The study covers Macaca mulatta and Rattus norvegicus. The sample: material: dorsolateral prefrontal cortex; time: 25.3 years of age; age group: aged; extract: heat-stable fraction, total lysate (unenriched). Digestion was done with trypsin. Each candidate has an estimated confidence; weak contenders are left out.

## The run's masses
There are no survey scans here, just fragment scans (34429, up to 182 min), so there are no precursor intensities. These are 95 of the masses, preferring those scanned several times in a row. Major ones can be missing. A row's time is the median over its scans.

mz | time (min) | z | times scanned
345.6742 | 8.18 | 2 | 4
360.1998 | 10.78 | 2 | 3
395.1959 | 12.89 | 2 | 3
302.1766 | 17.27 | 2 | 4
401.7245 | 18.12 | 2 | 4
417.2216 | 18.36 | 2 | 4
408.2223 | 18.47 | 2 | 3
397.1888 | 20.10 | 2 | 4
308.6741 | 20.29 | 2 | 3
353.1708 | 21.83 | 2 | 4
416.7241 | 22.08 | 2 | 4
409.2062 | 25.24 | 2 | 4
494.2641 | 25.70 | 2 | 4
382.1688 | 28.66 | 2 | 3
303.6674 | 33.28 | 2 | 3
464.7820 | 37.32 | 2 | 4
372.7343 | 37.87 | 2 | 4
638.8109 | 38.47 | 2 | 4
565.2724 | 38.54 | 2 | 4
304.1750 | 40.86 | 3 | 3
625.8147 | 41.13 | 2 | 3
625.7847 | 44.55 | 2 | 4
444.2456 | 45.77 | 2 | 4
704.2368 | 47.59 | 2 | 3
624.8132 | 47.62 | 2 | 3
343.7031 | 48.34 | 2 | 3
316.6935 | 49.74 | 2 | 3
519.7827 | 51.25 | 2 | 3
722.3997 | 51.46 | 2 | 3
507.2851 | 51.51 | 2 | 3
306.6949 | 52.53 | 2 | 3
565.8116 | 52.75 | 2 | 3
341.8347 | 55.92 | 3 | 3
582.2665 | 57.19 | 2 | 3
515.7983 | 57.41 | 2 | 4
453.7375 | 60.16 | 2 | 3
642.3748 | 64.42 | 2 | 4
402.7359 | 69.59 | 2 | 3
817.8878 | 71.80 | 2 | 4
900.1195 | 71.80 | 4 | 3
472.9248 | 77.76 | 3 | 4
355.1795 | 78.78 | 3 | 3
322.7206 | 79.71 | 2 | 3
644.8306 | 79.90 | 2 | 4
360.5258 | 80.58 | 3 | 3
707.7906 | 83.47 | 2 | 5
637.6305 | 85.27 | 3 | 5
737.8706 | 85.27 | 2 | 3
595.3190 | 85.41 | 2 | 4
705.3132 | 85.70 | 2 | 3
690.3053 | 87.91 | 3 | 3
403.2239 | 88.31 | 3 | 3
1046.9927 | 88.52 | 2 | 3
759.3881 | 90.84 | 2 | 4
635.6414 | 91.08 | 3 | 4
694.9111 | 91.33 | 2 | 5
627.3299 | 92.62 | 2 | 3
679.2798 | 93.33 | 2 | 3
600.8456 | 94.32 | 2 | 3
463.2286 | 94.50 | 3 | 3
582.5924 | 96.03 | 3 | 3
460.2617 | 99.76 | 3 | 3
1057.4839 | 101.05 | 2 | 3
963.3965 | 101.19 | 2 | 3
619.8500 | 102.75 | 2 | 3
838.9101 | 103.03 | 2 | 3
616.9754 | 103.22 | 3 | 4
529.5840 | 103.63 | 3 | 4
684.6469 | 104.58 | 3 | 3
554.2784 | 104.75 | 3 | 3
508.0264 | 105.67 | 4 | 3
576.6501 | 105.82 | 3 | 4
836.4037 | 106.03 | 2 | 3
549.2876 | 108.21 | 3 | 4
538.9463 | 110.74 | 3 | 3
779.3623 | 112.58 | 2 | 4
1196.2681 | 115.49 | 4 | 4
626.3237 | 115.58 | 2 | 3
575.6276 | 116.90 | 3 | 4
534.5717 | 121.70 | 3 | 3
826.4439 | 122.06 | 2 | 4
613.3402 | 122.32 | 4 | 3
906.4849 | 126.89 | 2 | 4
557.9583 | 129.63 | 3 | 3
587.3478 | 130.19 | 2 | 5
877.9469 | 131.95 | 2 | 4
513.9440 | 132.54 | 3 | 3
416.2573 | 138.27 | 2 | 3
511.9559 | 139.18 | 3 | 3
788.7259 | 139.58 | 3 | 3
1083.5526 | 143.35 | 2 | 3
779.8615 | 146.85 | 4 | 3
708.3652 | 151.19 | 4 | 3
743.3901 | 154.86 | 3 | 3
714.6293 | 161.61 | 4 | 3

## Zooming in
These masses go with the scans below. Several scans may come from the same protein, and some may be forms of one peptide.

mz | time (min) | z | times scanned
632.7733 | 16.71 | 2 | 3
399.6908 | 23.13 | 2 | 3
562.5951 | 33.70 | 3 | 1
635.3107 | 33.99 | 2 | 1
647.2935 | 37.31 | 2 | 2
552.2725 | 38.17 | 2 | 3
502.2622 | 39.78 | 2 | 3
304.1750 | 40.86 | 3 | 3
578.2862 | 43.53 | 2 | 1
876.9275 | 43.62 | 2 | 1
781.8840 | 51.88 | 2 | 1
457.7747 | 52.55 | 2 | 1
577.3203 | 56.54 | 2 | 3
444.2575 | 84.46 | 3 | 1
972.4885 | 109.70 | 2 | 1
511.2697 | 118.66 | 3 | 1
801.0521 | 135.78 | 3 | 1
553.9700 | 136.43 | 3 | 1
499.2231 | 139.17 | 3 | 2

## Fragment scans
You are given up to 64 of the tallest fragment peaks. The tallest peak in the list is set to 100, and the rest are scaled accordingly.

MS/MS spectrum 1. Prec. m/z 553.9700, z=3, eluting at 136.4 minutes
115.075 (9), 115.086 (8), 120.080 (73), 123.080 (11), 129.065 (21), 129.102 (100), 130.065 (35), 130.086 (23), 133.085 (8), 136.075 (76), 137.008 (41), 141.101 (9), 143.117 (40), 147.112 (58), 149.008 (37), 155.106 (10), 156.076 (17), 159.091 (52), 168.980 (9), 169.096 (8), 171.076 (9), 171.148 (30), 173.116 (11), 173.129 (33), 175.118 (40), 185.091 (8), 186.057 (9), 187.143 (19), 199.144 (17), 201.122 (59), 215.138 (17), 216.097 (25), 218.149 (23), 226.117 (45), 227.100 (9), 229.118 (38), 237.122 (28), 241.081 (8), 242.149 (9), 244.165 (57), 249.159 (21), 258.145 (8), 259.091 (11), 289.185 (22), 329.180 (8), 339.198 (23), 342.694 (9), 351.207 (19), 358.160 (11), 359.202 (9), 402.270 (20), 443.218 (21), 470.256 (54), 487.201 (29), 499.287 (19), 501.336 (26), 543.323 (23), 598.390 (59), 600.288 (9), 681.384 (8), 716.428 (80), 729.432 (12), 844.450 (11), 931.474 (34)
Labelled peaks:
y1 +K: 147.112
y3++ +II: 187.143
y4 +Q: 501.336
y5 +P: 598.390
y6 +M: 729.432
y7 +D: 844.450
b2++ +KK: 129.102
b5 +SQA: 543.323
y1-NH3: 130.086
immonium W: 159.091
Proposed peptide: KKSQAWSDMPQIIK
Confidence: almost certain
Likely also present: VEEEIQTLSQVLAAK, 3+, precursor 553.31. Ions: y2 218.149, b2 229.118, y3 289.185, b3 358.160, y4 402.270, b4 487.201, b5 600.288, y7 716.428

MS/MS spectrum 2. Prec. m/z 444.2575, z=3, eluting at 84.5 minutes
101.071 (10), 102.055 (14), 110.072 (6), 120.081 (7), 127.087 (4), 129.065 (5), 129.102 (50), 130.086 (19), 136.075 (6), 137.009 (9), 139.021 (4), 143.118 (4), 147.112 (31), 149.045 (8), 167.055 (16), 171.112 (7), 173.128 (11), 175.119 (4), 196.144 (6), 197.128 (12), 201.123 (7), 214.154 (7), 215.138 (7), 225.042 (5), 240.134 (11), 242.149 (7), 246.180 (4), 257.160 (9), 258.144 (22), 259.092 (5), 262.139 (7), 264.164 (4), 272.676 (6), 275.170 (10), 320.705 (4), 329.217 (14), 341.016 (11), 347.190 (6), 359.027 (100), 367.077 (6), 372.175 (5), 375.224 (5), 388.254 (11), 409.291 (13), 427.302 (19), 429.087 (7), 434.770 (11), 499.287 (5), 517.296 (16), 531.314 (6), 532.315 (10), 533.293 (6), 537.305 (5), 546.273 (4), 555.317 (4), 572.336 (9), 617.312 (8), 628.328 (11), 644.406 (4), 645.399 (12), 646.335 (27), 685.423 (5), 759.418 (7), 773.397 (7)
Labelled peaks:
y1 +K: 147.112
y2 +Q: 275.170
y3 +I: 388.254
y4 +E: 517.296
y5 +E: 646.335
y6 +L: 759.418
b2++ +KK: 129.102
b5 +DLS: 572.336
b6 +L: 685.423
y1-NH3: 130.086
y2-H2O: 257.160
y2-NH3: 258.144
y4-H2O: 499.287
y5-H2O: 628.328
b5-NH3: 555.317
internal-LEE: 372.175
immonium Q: 101.071
immonium E: 102.055
Proposed peptide: KKDLSLEEIQK
Confidence: almost certain

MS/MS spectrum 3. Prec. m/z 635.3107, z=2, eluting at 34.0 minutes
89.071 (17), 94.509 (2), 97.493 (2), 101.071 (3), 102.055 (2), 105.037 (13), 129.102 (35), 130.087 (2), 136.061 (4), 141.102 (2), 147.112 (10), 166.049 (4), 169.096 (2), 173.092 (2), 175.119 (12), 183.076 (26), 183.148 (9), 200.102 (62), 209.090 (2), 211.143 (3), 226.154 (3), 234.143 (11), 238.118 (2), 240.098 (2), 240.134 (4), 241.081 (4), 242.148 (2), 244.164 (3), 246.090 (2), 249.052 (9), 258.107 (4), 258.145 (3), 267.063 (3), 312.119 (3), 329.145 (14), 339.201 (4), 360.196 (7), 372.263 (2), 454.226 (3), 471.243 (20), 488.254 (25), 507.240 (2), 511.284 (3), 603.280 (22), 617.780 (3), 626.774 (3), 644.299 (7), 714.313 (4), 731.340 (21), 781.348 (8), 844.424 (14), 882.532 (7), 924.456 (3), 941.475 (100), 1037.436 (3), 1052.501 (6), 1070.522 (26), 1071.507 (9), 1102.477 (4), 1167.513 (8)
Labelled peaks:
y1 +R: 175.119
y3 +GQ: 360.196
y4 +Q: 488.254
y5 +D: 603.280
y6 +Q: 731.340
y7 +L: 844.424
y8 +P: 941.475
y8++: 471.243
y9 +E: 1070.522
b2 +AQ: 200.102
b3 +E: 329.145
y6-NH3: 714.313
y8-NH3: 924.456
y9-H2O: 1052.501
b2-NH3: 183.076
b3-NH3: 312.119
internal-PL-CO: 183.148
internal-PL: 211.143
internal-QE-H2O: 240.098
internal-LQ: 242.148
internal-QE: 258.107
internal-PLQ: 339.201
internal-PLQD: 454.226
immonium Q: 101.071
immonium E: 102.055
Proposed peptide: AQEPLQDQGQR
Confidence: almost certain

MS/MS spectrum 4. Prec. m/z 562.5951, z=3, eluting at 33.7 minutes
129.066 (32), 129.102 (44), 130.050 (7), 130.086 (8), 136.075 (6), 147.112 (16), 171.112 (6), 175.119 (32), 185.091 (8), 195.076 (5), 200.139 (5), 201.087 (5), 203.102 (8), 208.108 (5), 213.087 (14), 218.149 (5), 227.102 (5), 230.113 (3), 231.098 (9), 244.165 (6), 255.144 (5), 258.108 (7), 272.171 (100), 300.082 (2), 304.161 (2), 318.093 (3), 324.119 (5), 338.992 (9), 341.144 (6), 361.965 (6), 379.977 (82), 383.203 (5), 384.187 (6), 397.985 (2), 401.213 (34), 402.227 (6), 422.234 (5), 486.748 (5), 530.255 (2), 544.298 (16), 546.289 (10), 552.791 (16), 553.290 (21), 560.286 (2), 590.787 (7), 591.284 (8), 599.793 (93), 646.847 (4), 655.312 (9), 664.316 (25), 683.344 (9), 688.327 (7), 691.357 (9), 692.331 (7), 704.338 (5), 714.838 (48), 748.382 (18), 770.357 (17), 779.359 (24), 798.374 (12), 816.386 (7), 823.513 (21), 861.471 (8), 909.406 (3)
Labelled peaks:
y1 +R: 175.119
y2 +E: 304.161
y3 +P: 401.213
y4 +E: 530.255
y6 +GT: 688.327
y8 +GA: 816.386
y9++ +R: 486.748
y11++ +PE: 599.793
y12++ +E: 664.316
y13++ +T: 714.838
y14++ +E: 779.359
b2 +GA: 129.066
b3 +E: 258.108
y3-H2O: 383.203
y3-NH3: 384.187
y8-H2O: 798.374
y11-H2O++: 590.787
y11-NH3++: 591.284
y12-H2O++: 655.312
y14-H2O++: 770.357
b4-H2O: 341.144
b9-H2O: 909.406
a3: 230.113
internal-AE: 201.087
internal-ET-CO: 203.102
internal-ET-H2O: 213.087
internal-EP: 227.102
internal-ET: 231.098
Proposed peptide: GAETEPERGAGTEPER
Confidence: almost certain

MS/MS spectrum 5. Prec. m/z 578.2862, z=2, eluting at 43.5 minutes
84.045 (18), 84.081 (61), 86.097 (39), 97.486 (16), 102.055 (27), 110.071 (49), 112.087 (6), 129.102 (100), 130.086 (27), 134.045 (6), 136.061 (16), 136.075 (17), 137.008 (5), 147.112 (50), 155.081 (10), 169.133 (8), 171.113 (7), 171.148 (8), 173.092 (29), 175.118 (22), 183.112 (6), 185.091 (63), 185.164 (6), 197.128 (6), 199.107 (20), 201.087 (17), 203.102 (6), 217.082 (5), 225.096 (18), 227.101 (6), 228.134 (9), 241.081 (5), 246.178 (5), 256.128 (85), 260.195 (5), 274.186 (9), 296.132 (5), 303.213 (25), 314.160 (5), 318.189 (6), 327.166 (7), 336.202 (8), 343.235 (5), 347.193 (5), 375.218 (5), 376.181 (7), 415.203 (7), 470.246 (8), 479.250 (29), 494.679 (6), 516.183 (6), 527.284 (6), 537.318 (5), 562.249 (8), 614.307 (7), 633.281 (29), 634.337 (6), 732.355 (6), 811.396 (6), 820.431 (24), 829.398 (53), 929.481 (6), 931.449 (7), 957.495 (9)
Labelled peaks:
y1 +K: 147.112
y3 +ND: 376.181
y5 +AD: 562.249
y6 +A: 633.281
y7 +V: 732.355
y8 +P: 829.398
y8++: 415.203
b2 +(+42.01)-AA: 185.091
b3 +A: 256.128
b4 +A: 327.166
y1-H2O: 129.102
y1-NH3: 130.086
y8-H2O: 811.396
a3: 228.134
immonium K-NH3: 84.081
Proposed peptide: (+42.01)-AAAAPVAADNDK
Confidence: almost certain

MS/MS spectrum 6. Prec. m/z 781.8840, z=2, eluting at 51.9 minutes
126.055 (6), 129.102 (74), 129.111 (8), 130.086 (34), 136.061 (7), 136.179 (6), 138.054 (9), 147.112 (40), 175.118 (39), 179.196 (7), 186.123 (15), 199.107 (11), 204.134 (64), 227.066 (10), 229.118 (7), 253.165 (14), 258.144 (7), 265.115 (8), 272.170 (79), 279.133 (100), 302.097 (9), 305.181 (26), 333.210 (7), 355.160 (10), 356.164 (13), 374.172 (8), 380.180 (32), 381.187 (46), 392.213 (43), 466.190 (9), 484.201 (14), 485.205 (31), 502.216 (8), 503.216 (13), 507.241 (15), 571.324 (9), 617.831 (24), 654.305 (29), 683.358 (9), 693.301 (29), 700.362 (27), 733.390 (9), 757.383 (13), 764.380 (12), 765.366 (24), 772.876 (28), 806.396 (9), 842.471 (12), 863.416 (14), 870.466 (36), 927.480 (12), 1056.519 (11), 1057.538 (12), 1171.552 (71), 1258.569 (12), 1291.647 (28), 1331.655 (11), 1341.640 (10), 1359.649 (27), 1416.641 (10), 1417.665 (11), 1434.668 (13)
Labelled peaks:
y1 +K: 147.112
y2 +G: 204.134
y3 +T: 305.181
y4 +S: 392.213
y5 +D: 507.241
y7 +GE: 693.301
y8 +L: 806.396
y9 +G: 863.416
b5: 571.324
b6 +E: 700.362
b7 +G: 757.383
b8 +L: 870.466
b9 +G: 927.480
b10 +E: 1056.519
b11 +D: 1171.552
b12 +S: 1258.569
b13 +T: 1359.649
b14 +G: 1416.641
y1-H2O: 129.102
y1-NH3: 130.086
y2-H2O: 186.123
b2-NH3: 253.165
b13-H2O: 1341.640
a8: 842.471
precursor-H2O++: 772.876
internal-GED: 302.097
Proposed peptide: LRETAEGLGEDSTGK
Confidence: almost certain

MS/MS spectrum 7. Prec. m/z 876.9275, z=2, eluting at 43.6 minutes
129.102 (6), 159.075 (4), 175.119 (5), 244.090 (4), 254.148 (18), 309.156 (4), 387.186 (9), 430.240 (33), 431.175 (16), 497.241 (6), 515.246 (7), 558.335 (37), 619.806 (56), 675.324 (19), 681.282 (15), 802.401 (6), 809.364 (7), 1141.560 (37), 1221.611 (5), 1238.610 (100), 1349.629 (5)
Labelled peaks:
y1 +R: 175.119
y4 +PGT: 430.240
y5 +K: 558.335
y7 +ED: 802.401
y10 +PNQ: 1141.560
y11 +P: 1238.610
y11++: 619.806
b2 +GT: 159.075
b4 +LD: 387.186
b5 +Q: 515.246
y12-NH3: 1349.629
y12-NH3++: 675.324
b3-H2O: 254.148
b5-H2O: 497.241
internal-PPN: 309.156
internal-PPNQED: 681.282
Proposed peptide: GTLDQPPNQEDKPGTR
Confidence: almost certain

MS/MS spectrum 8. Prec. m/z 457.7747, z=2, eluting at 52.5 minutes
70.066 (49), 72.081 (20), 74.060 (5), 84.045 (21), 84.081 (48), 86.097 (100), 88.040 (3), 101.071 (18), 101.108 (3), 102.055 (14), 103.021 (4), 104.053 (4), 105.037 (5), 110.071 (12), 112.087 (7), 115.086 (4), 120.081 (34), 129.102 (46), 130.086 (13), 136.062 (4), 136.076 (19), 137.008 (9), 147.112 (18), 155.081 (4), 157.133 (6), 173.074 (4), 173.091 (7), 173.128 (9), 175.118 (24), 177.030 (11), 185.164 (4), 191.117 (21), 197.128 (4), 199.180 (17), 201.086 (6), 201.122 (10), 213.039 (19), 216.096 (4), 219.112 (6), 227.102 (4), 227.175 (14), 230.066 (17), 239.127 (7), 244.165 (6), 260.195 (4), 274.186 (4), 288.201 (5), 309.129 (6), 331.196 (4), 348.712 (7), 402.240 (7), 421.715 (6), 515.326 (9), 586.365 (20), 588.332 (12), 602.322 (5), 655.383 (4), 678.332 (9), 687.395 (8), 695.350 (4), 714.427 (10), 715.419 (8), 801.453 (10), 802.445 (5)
Labelled peaks:
y1 +R: 175.118
y2 +V: 274.186
y3 +Q: 402.240
y4 +L: 515.326
y5 +A: 586.365
y6 +Q: 714.427
y7 +S: 801.453
b2 +LS: 201.122
a2: 173.128
immonium V: 72.081
immonium Q-NH3: 84.045
immonium L/I: 86.097
immonium Q: 101.071
immonium R-NH3: 112.087
Proposed peptide: LSQALQVR
Confidence: almost certain

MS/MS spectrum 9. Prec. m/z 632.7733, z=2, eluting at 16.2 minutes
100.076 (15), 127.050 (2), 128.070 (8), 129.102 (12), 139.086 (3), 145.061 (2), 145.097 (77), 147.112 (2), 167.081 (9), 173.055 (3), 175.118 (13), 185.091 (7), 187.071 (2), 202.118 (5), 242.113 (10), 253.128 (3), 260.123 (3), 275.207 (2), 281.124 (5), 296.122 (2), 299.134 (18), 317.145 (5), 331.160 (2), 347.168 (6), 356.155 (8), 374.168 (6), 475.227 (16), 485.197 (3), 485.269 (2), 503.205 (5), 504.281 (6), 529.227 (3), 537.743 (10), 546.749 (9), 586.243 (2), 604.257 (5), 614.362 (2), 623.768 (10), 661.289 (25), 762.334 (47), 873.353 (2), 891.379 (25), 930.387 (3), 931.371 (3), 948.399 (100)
Labelled peaks: no ion series assigned
Proposed peptide: none found

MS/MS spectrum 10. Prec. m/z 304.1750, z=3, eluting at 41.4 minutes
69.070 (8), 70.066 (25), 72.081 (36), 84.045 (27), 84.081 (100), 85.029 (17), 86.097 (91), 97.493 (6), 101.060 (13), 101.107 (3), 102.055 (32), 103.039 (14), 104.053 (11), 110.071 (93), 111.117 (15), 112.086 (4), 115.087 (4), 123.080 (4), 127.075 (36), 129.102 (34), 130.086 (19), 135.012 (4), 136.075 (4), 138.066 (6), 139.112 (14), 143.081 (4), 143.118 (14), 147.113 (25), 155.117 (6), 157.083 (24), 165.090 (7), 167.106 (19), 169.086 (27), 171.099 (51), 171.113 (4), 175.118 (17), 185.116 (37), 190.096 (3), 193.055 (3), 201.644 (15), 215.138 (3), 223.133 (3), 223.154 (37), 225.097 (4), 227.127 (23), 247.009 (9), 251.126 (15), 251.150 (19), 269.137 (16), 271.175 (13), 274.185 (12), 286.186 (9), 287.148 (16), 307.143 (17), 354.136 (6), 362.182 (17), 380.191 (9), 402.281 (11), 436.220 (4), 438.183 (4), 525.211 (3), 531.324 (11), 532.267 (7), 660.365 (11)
Labelled peaks:
y1 +K: 147.113
y3 +VR: 402.281
y3++: 201.644
y4 +E: 531.324
y5 +E: 660.365
b2 +HI: 251.150
b3 +E: 380.191
y1-H2O: 129.102
y1-NH3: 130.086
y2-NH3: 286.186
b3-H2O: 362.182
a2: 223.154
immonium V: 72.081
immonium E-H2O: 84.045
immonium K-NH3: 84.081
immonium L/I: 86.097
immonium K: 101.107
immonium E: 102.055
immonium H: 110.071
immonium R-NH3: 112.086
Proposed peptide: HIEEVRK
Confidence: highly likely

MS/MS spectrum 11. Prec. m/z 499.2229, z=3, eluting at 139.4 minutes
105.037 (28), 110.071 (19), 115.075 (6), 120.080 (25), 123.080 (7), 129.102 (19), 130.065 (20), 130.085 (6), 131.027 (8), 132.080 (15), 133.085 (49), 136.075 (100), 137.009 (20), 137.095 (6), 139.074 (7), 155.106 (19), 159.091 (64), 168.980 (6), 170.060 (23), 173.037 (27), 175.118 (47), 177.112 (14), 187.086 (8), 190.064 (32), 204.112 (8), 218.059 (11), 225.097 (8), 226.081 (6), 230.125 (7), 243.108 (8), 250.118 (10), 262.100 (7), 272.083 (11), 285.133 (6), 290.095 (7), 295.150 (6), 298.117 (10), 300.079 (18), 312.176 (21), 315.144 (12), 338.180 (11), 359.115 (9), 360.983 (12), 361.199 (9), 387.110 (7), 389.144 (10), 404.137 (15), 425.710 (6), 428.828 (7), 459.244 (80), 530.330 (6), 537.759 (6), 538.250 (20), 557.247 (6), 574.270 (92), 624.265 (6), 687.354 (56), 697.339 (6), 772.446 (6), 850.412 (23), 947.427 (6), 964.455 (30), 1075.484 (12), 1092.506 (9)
Labelled peaks:
y1 +R: 175.118
y2 +H: 312.176
y3 +F: 459.244
y3++: 230.125
y4 +D: 574.270
y5 +L: 687.354
y6 +Y: 850.412
y6++: 425.710
y7 +N: 964.455
y8 +Q: 1092.506
b2 +NC: 218.059
b3 +W: 404.137
y2-NH3: 295.150
y4-NH3: 557.247
y7-NH3: 947.427
y8-NH3: 1075.484
y8-H2O++: 537.759
y8-NH3++: 538.250
b3-NH3: 387.110
a2: 190.064
internal-QN: 243.108
internal-CW-CO: 262.100
internal-FH: 285.133
internal-CW: 290.095
internal-WQ: 315.144
immonium H: 110.071
immonium F: 120.080
immonium Y: 136.075
immonium W: 159.091
Proposed peptide: NCWQNYLDFHR
Confidence: almost certain

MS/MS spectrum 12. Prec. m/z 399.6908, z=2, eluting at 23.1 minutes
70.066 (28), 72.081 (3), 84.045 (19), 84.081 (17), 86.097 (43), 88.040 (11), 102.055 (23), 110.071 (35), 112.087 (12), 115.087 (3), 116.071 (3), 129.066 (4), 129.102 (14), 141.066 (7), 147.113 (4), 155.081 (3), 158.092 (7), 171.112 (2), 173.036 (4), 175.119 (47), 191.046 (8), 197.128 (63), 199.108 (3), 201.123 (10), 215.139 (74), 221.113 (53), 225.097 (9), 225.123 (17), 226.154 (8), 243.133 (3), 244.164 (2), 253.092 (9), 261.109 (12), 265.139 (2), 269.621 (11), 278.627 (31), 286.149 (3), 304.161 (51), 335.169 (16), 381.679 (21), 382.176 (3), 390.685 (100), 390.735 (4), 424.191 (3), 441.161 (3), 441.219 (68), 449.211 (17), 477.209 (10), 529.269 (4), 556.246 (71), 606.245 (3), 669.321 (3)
Labelled peaks: no ion series assigned
Proposed peptide: no reliable match

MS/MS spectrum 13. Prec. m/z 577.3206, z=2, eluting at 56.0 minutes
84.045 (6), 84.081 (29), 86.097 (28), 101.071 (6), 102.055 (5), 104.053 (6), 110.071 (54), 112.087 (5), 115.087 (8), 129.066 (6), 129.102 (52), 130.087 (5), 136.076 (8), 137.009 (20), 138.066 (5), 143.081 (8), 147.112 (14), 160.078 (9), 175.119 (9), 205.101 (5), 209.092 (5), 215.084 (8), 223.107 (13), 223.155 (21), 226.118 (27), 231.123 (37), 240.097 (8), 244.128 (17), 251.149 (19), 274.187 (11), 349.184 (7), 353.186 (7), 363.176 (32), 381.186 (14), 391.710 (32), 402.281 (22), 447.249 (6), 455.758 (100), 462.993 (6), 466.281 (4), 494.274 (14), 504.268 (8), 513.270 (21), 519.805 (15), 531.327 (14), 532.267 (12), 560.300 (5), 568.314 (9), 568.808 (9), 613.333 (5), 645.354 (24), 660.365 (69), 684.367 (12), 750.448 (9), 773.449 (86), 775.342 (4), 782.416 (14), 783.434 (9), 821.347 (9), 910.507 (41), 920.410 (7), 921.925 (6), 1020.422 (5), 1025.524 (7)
Against scan 10, this peptide measures about 243.12 Da heavier. Shared peaks include scan 10's y1, y3, y4 and y5. Shifted by that mass: that scan's b2 to 494.274 (b4 here).
Labelled peaks:
y1 +K: 147.112
y3 +VR: 402.281
y4 +E: 531.327
y5 +E: 660.365
y6 +I: 773.449
y7 +H: 910.507
y7++: 455.758
y8++ +K: 519.805
b2 +DK: 244.128
b3 +H: 381.186
b4 +I: 494.274
b8++: 504.268
y1-H2O: 129.102
y1-NH3: 130.087
y7-NH3++: 447.249
b2-H2O: 226.118
b3-H2O: 363.176
precursor-H2O++: 568.314
precursor-NH3++: 568.808
internal-HI-CO: 223.155
internal-HI: 251.149
immonium E-H2O: 84.045
immonium K-NH3: 84.081
immonium L/I: 86.097
immonium E: 102.055
immonium H: 110.071
immonium R-NH3: 112.087
Proposed peptide: DKHIEEVRK
Confidence: almost certain

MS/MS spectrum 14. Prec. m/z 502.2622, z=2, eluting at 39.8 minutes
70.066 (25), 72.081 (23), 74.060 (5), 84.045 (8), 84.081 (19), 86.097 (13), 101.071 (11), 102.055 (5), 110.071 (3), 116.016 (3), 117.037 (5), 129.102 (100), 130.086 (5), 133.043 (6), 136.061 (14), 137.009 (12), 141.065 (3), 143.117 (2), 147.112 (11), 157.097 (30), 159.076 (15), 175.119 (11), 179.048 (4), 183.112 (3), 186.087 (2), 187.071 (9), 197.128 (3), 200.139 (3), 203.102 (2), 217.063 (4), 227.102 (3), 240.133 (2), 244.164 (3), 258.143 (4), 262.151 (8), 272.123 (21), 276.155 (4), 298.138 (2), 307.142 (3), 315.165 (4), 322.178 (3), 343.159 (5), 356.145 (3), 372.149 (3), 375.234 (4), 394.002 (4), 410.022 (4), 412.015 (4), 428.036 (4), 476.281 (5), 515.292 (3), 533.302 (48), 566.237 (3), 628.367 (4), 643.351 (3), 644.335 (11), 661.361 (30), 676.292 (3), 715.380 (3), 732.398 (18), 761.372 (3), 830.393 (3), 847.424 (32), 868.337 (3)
Labelled peaks:
y1 +R: 175.119
y2 +S: 262.151
y3 +L: 375.234
y4 +T: 476.281
y5 +G: 533.302
y6 +Q: 661.361
y7 +A: 732.398
y8 +D: 847.424
b2 +GV: 157.097
b3 +D: 272.123
b4 +A: 343.159
y5-H2O: 515.292
y6-H2O: 643.351
y6-NH3: 644.335
y6-H2O++: 322.178
y8-NH3: 830.393
a2: 129.102
a4: 315.165
internal-GT-H2O: 141.065
internal-GT: 159.076
internal-QG: 186.087
internal-DA: 187.071
internal-DAQG: 372.149
immonium V: 72.081
immonium T: 74.060
immonium Q-NH3: 84.045
immonium L/I: 86.097
immonium Q: 101.071
Proposed peptide: GVDAQGTLSR
Confidence: almost certain

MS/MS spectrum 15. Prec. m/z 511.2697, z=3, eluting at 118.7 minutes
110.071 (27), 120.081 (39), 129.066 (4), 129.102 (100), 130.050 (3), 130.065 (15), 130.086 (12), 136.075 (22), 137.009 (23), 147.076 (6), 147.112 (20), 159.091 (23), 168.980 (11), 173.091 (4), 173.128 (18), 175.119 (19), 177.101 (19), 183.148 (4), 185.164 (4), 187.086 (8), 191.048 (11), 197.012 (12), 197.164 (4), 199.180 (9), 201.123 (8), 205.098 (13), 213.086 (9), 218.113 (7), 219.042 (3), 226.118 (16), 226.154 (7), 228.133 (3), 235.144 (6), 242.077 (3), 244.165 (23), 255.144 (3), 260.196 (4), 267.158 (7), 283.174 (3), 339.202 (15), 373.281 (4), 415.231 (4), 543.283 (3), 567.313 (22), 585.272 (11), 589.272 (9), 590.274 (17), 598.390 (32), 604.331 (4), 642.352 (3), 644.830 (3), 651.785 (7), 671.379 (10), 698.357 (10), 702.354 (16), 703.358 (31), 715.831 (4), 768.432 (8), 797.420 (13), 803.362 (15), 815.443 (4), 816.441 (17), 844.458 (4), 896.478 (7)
Against scan 1, this peptide measures about 128.10 Da lighter. The peaks in common include scan 1's y1, y5 and y7. Moved by the same mass: scan 1's b5 to 415.231 (b4 here).
Labelled peaks:
y1 +K: 147.112
y2 +I: 260.196
y3 +I: 373.281
y5 +PQ: 598.390
y7 +DM: 844.458
y12++: 702.354
b4: 415.231
b7 +WSD: 803.362
y1-H2O: 129.102
y1-NH3: 130.086
immonium W: 159.091
Proposed peptide: KSQAWSDMPQIIK
Confidence: almost certain

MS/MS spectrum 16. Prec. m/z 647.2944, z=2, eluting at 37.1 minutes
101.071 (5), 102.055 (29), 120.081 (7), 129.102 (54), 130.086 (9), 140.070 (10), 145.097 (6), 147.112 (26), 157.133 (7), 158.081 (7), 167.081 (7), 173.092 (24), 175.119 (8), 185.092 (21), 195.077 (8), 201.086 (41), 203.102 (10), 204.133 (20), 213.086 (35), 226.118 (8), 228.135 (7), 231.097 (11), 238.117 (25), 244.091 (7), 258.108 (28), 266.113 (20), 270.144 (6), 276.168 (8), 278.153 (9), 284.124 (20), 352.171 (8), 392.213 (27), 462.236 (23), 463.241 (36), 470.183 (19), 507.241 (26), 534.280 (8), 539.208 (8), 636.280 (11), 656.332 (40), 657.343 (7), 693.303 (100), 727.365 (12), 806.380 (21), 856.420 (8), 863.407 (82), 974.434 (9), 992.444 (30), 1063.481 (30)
Compared with scan 6, this peptide measures about 269.18 Da lighter. Recurring here: scan 6's y1, y2, y4, y5, y7, y8 and y9.
Labelled peaks:
y1 +K: 147.112
y2 +G: 204.133
y4 +ST: 392.213
y5 +D: 507.241
y6 +E: 636.280
y7 +G: 693.303
y8 +L: 806.380
y9 +G: 863.407
y10 +E: 992.444
y11 +A: 1063.481
b2 +ET: 231.097
y1-H2O: 129.102
y1-NH3: 130.086
y10-H2O: 974.434
b2-H2O: 213.086
b3-H2O: 284.124
b5-H2O: 470.183
a1: 102.055
a2: 203.102
internal-TA-CO: 145.097
internal-TA: 173.092
internal-AE: 201.086
internal-GLG: 228.135
internal-AEG: 258.108
Proposed peptide: ETAEGLGEDSTGK
Confidence: almost certain

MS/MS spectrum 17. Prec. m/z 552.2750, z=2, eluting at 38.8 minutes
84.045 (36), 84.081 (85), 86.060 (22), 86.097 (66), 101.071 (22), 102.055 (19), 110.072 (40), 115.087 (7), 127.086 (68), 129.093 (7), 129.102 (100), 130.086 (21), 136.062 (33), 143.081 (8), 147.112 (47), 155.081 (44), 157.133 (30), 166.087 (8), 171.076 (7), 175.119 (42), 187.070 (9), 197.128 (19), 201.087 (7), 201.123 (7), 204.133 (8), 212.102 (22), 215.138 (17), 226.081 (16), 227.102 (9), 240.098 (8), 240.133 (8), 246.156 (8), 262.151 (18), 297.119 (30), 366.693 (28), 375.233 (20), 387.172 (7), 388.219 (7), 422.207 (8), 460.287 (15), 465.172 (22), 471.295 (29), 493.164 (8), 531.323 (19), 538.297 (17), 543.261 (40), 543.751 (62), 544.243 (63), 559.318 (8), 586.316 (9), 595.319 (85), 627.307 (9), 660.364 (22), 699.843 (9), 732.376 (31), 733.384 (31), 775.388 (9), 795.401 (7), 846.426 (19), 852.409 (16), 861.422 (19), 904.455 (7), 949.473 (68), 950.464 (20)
Labelled peaks:
y1 +R: 175.119
y5: 627.307
y7 +PA: 795.401
y9 +PG: 949.473
b2 +GP: 155.081
a2: 127.086
immonium E-H2O: 84.045
immonium E: 102.055
Proposed peptide: GPPGPAPEPER
Confidence: more likely than not
Likely also present: QEADEATLAR, 2+, precursor 552.27. Ions: y2 246.156, y4 460.287, y5 531.323, y6 660.364, y8 846.426

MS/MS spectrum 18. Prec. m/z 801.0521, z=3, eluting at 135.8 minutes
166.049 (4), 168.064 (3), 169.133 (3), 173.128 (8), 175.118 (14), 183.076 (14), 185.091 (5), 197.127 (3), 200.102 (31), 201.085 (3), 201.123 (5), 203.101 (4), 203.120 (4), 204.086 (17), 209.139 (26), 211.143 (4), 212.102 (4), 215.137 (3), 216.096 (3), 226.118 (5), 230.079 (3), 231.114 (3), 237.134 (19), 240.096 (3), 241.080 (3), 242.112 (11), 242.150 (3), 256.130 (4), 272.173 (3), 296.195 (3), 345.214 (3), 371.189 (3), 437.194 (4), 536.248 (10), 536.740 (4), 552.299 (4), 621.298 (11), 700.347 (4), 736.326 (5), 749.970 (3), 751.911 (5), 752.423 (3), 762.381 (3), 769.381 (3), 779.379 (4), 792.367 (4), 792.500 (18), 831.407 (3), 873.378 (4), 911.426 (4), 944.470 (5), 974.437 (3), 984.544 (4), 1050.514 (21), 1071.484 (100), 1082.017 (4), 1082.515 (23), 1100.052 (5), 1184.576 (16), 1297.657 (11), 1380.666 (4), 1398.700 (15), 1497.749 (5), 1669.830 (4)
Labelled peaks: no ion series assigned
Proposed peptide: unknown
A peptide near this m/z would explain some peaks: AQWGSNMQVTLIPTHDSEVMR, 3+, precursor 800.72. Ions: y1 175.118, b2 200.102, y6 736.326, y8 974.437, y9 1071.484, y10 1184.576, y11 1297.657, y12 1398.700

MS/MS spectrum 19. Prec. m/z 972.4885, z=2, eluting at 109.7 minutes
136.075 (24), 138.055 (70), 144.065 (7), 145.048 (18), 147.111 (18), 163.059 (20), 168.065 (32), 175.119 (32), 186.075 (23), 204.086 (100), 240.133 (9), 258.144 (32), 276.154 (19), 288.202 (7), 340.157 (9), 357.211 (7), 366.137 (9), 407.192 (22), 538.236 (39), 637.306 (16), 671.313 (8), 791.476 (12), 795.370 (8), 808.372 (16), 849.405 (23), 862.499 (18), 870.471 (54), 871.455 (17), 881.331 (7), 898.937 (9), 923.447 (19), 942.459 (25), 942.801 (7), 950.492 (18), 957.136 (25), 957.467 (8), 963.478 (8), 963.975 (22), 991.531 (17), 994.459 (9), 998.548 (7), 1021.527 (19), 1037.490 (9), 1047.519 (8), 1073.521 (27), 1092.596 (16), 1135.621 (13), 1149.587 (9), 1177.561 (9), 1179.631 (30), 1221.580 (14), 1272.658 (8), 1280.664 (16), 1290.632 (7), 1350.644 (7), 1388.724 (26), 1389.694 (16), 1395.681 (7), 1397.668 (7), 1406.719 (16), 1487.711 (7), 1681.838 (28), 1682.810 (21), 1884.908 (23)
Labelled peaks:
y1 +K: 147.111
y2 +E: 276.154
y3 +M: 407.192
y4 +M: 538.236
y5 +V: 637.306
y7 +SA: 795.370
y8 +Q: 923.447
y9 +A: 994.459
y11 +NL: 1221.580
b3 +GIS: 258.144
b9: 950.492
b10 +A: 1021.527
b11 +Q: 1149.587
b14 +SAV: 1406.719
b3-H2O: 240.133
b13-NH3: 1290.632
b14-H2O: 1388.724
b14-NH3: 1389.694
precursor-H2O++: 963.478
precursor-NH3++: 963.975
Proposed peptide: GISLSHQNLAQSAVMMEK
Confidence: almost certain

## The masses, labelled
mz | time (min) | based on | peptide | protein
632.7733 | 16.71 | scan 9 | unknown | -
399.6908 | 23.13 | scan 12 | unknown | -
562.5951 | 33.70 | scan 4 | GAETEPERGAGTEPER | CRACDL
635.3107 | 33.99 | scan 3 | AQEPLQDQGQR | IQSEC3
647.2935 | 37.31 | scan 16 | ETAEGLGEDSTGK | CRACDL
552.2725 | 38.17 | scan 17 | GPPGPAPEPER (uncertain) | CRACDL, if the peptide is right
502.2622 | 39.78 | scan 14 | GVDAQGTLSR | Myelin basic protein (A0A8J8YSG1)
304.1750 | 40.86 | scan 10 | HIEEVRK | Stathmin (G7MHQ3)
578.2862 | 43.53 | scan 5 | (+42.01)-AAAAPVAADNDK | RABEP2
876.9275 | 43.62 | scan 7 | GTLDQPPNQEDKPGTR | CRACDL
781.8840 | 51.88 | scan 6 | LRETAEGLGEDSTGK | CRACDL
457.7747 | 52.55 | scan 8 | LSQALQVR | RABEP2
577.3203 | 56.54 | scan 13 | DKHIEEVRK | Stathmin (G7MHQ3)
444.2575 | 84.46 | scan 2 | KKDLSLEEIQK | Stathmin (G7MHQ3) (or a close relative)
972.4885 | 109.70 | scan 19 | GISLSHQNLAQSAVMMEK | CRACDL
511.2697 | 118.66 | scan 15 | KSQAWSDMPQIIK | CRACDL
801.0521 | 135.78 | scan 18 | unknown | -
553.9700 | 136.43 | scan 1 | KKSQAWSDMPQIIK | CRACDL
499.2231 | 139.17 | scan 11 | NCWQNYLDFHR | COX6B1

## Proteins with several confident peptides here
- Scans 1, 4, 6, 7, 15, 16 and 19: 7 peptides of CRACD like (CRACDL, A0A1D5Q703). These scans cover residues 39-53, 499-514, 935-950, 1001-1018 and 1042-1055 of its 1055 residues. Scan 17 may belong here too.
- Scans 2, 10 and 13: 3 peptides of Stathmin (EGK_00403, G7MHQ3). These scans cover residues 41-51 and 126-134 of its 148 residues. 1 of the peptides could also come from a close relative.
- Scans 5 and 8: 2 peptides of Rab GTPase-binding effector protein 2 (RABEP2, F7DWW4). These scans cover residues 2-13 and 530-537 of its 568 residues.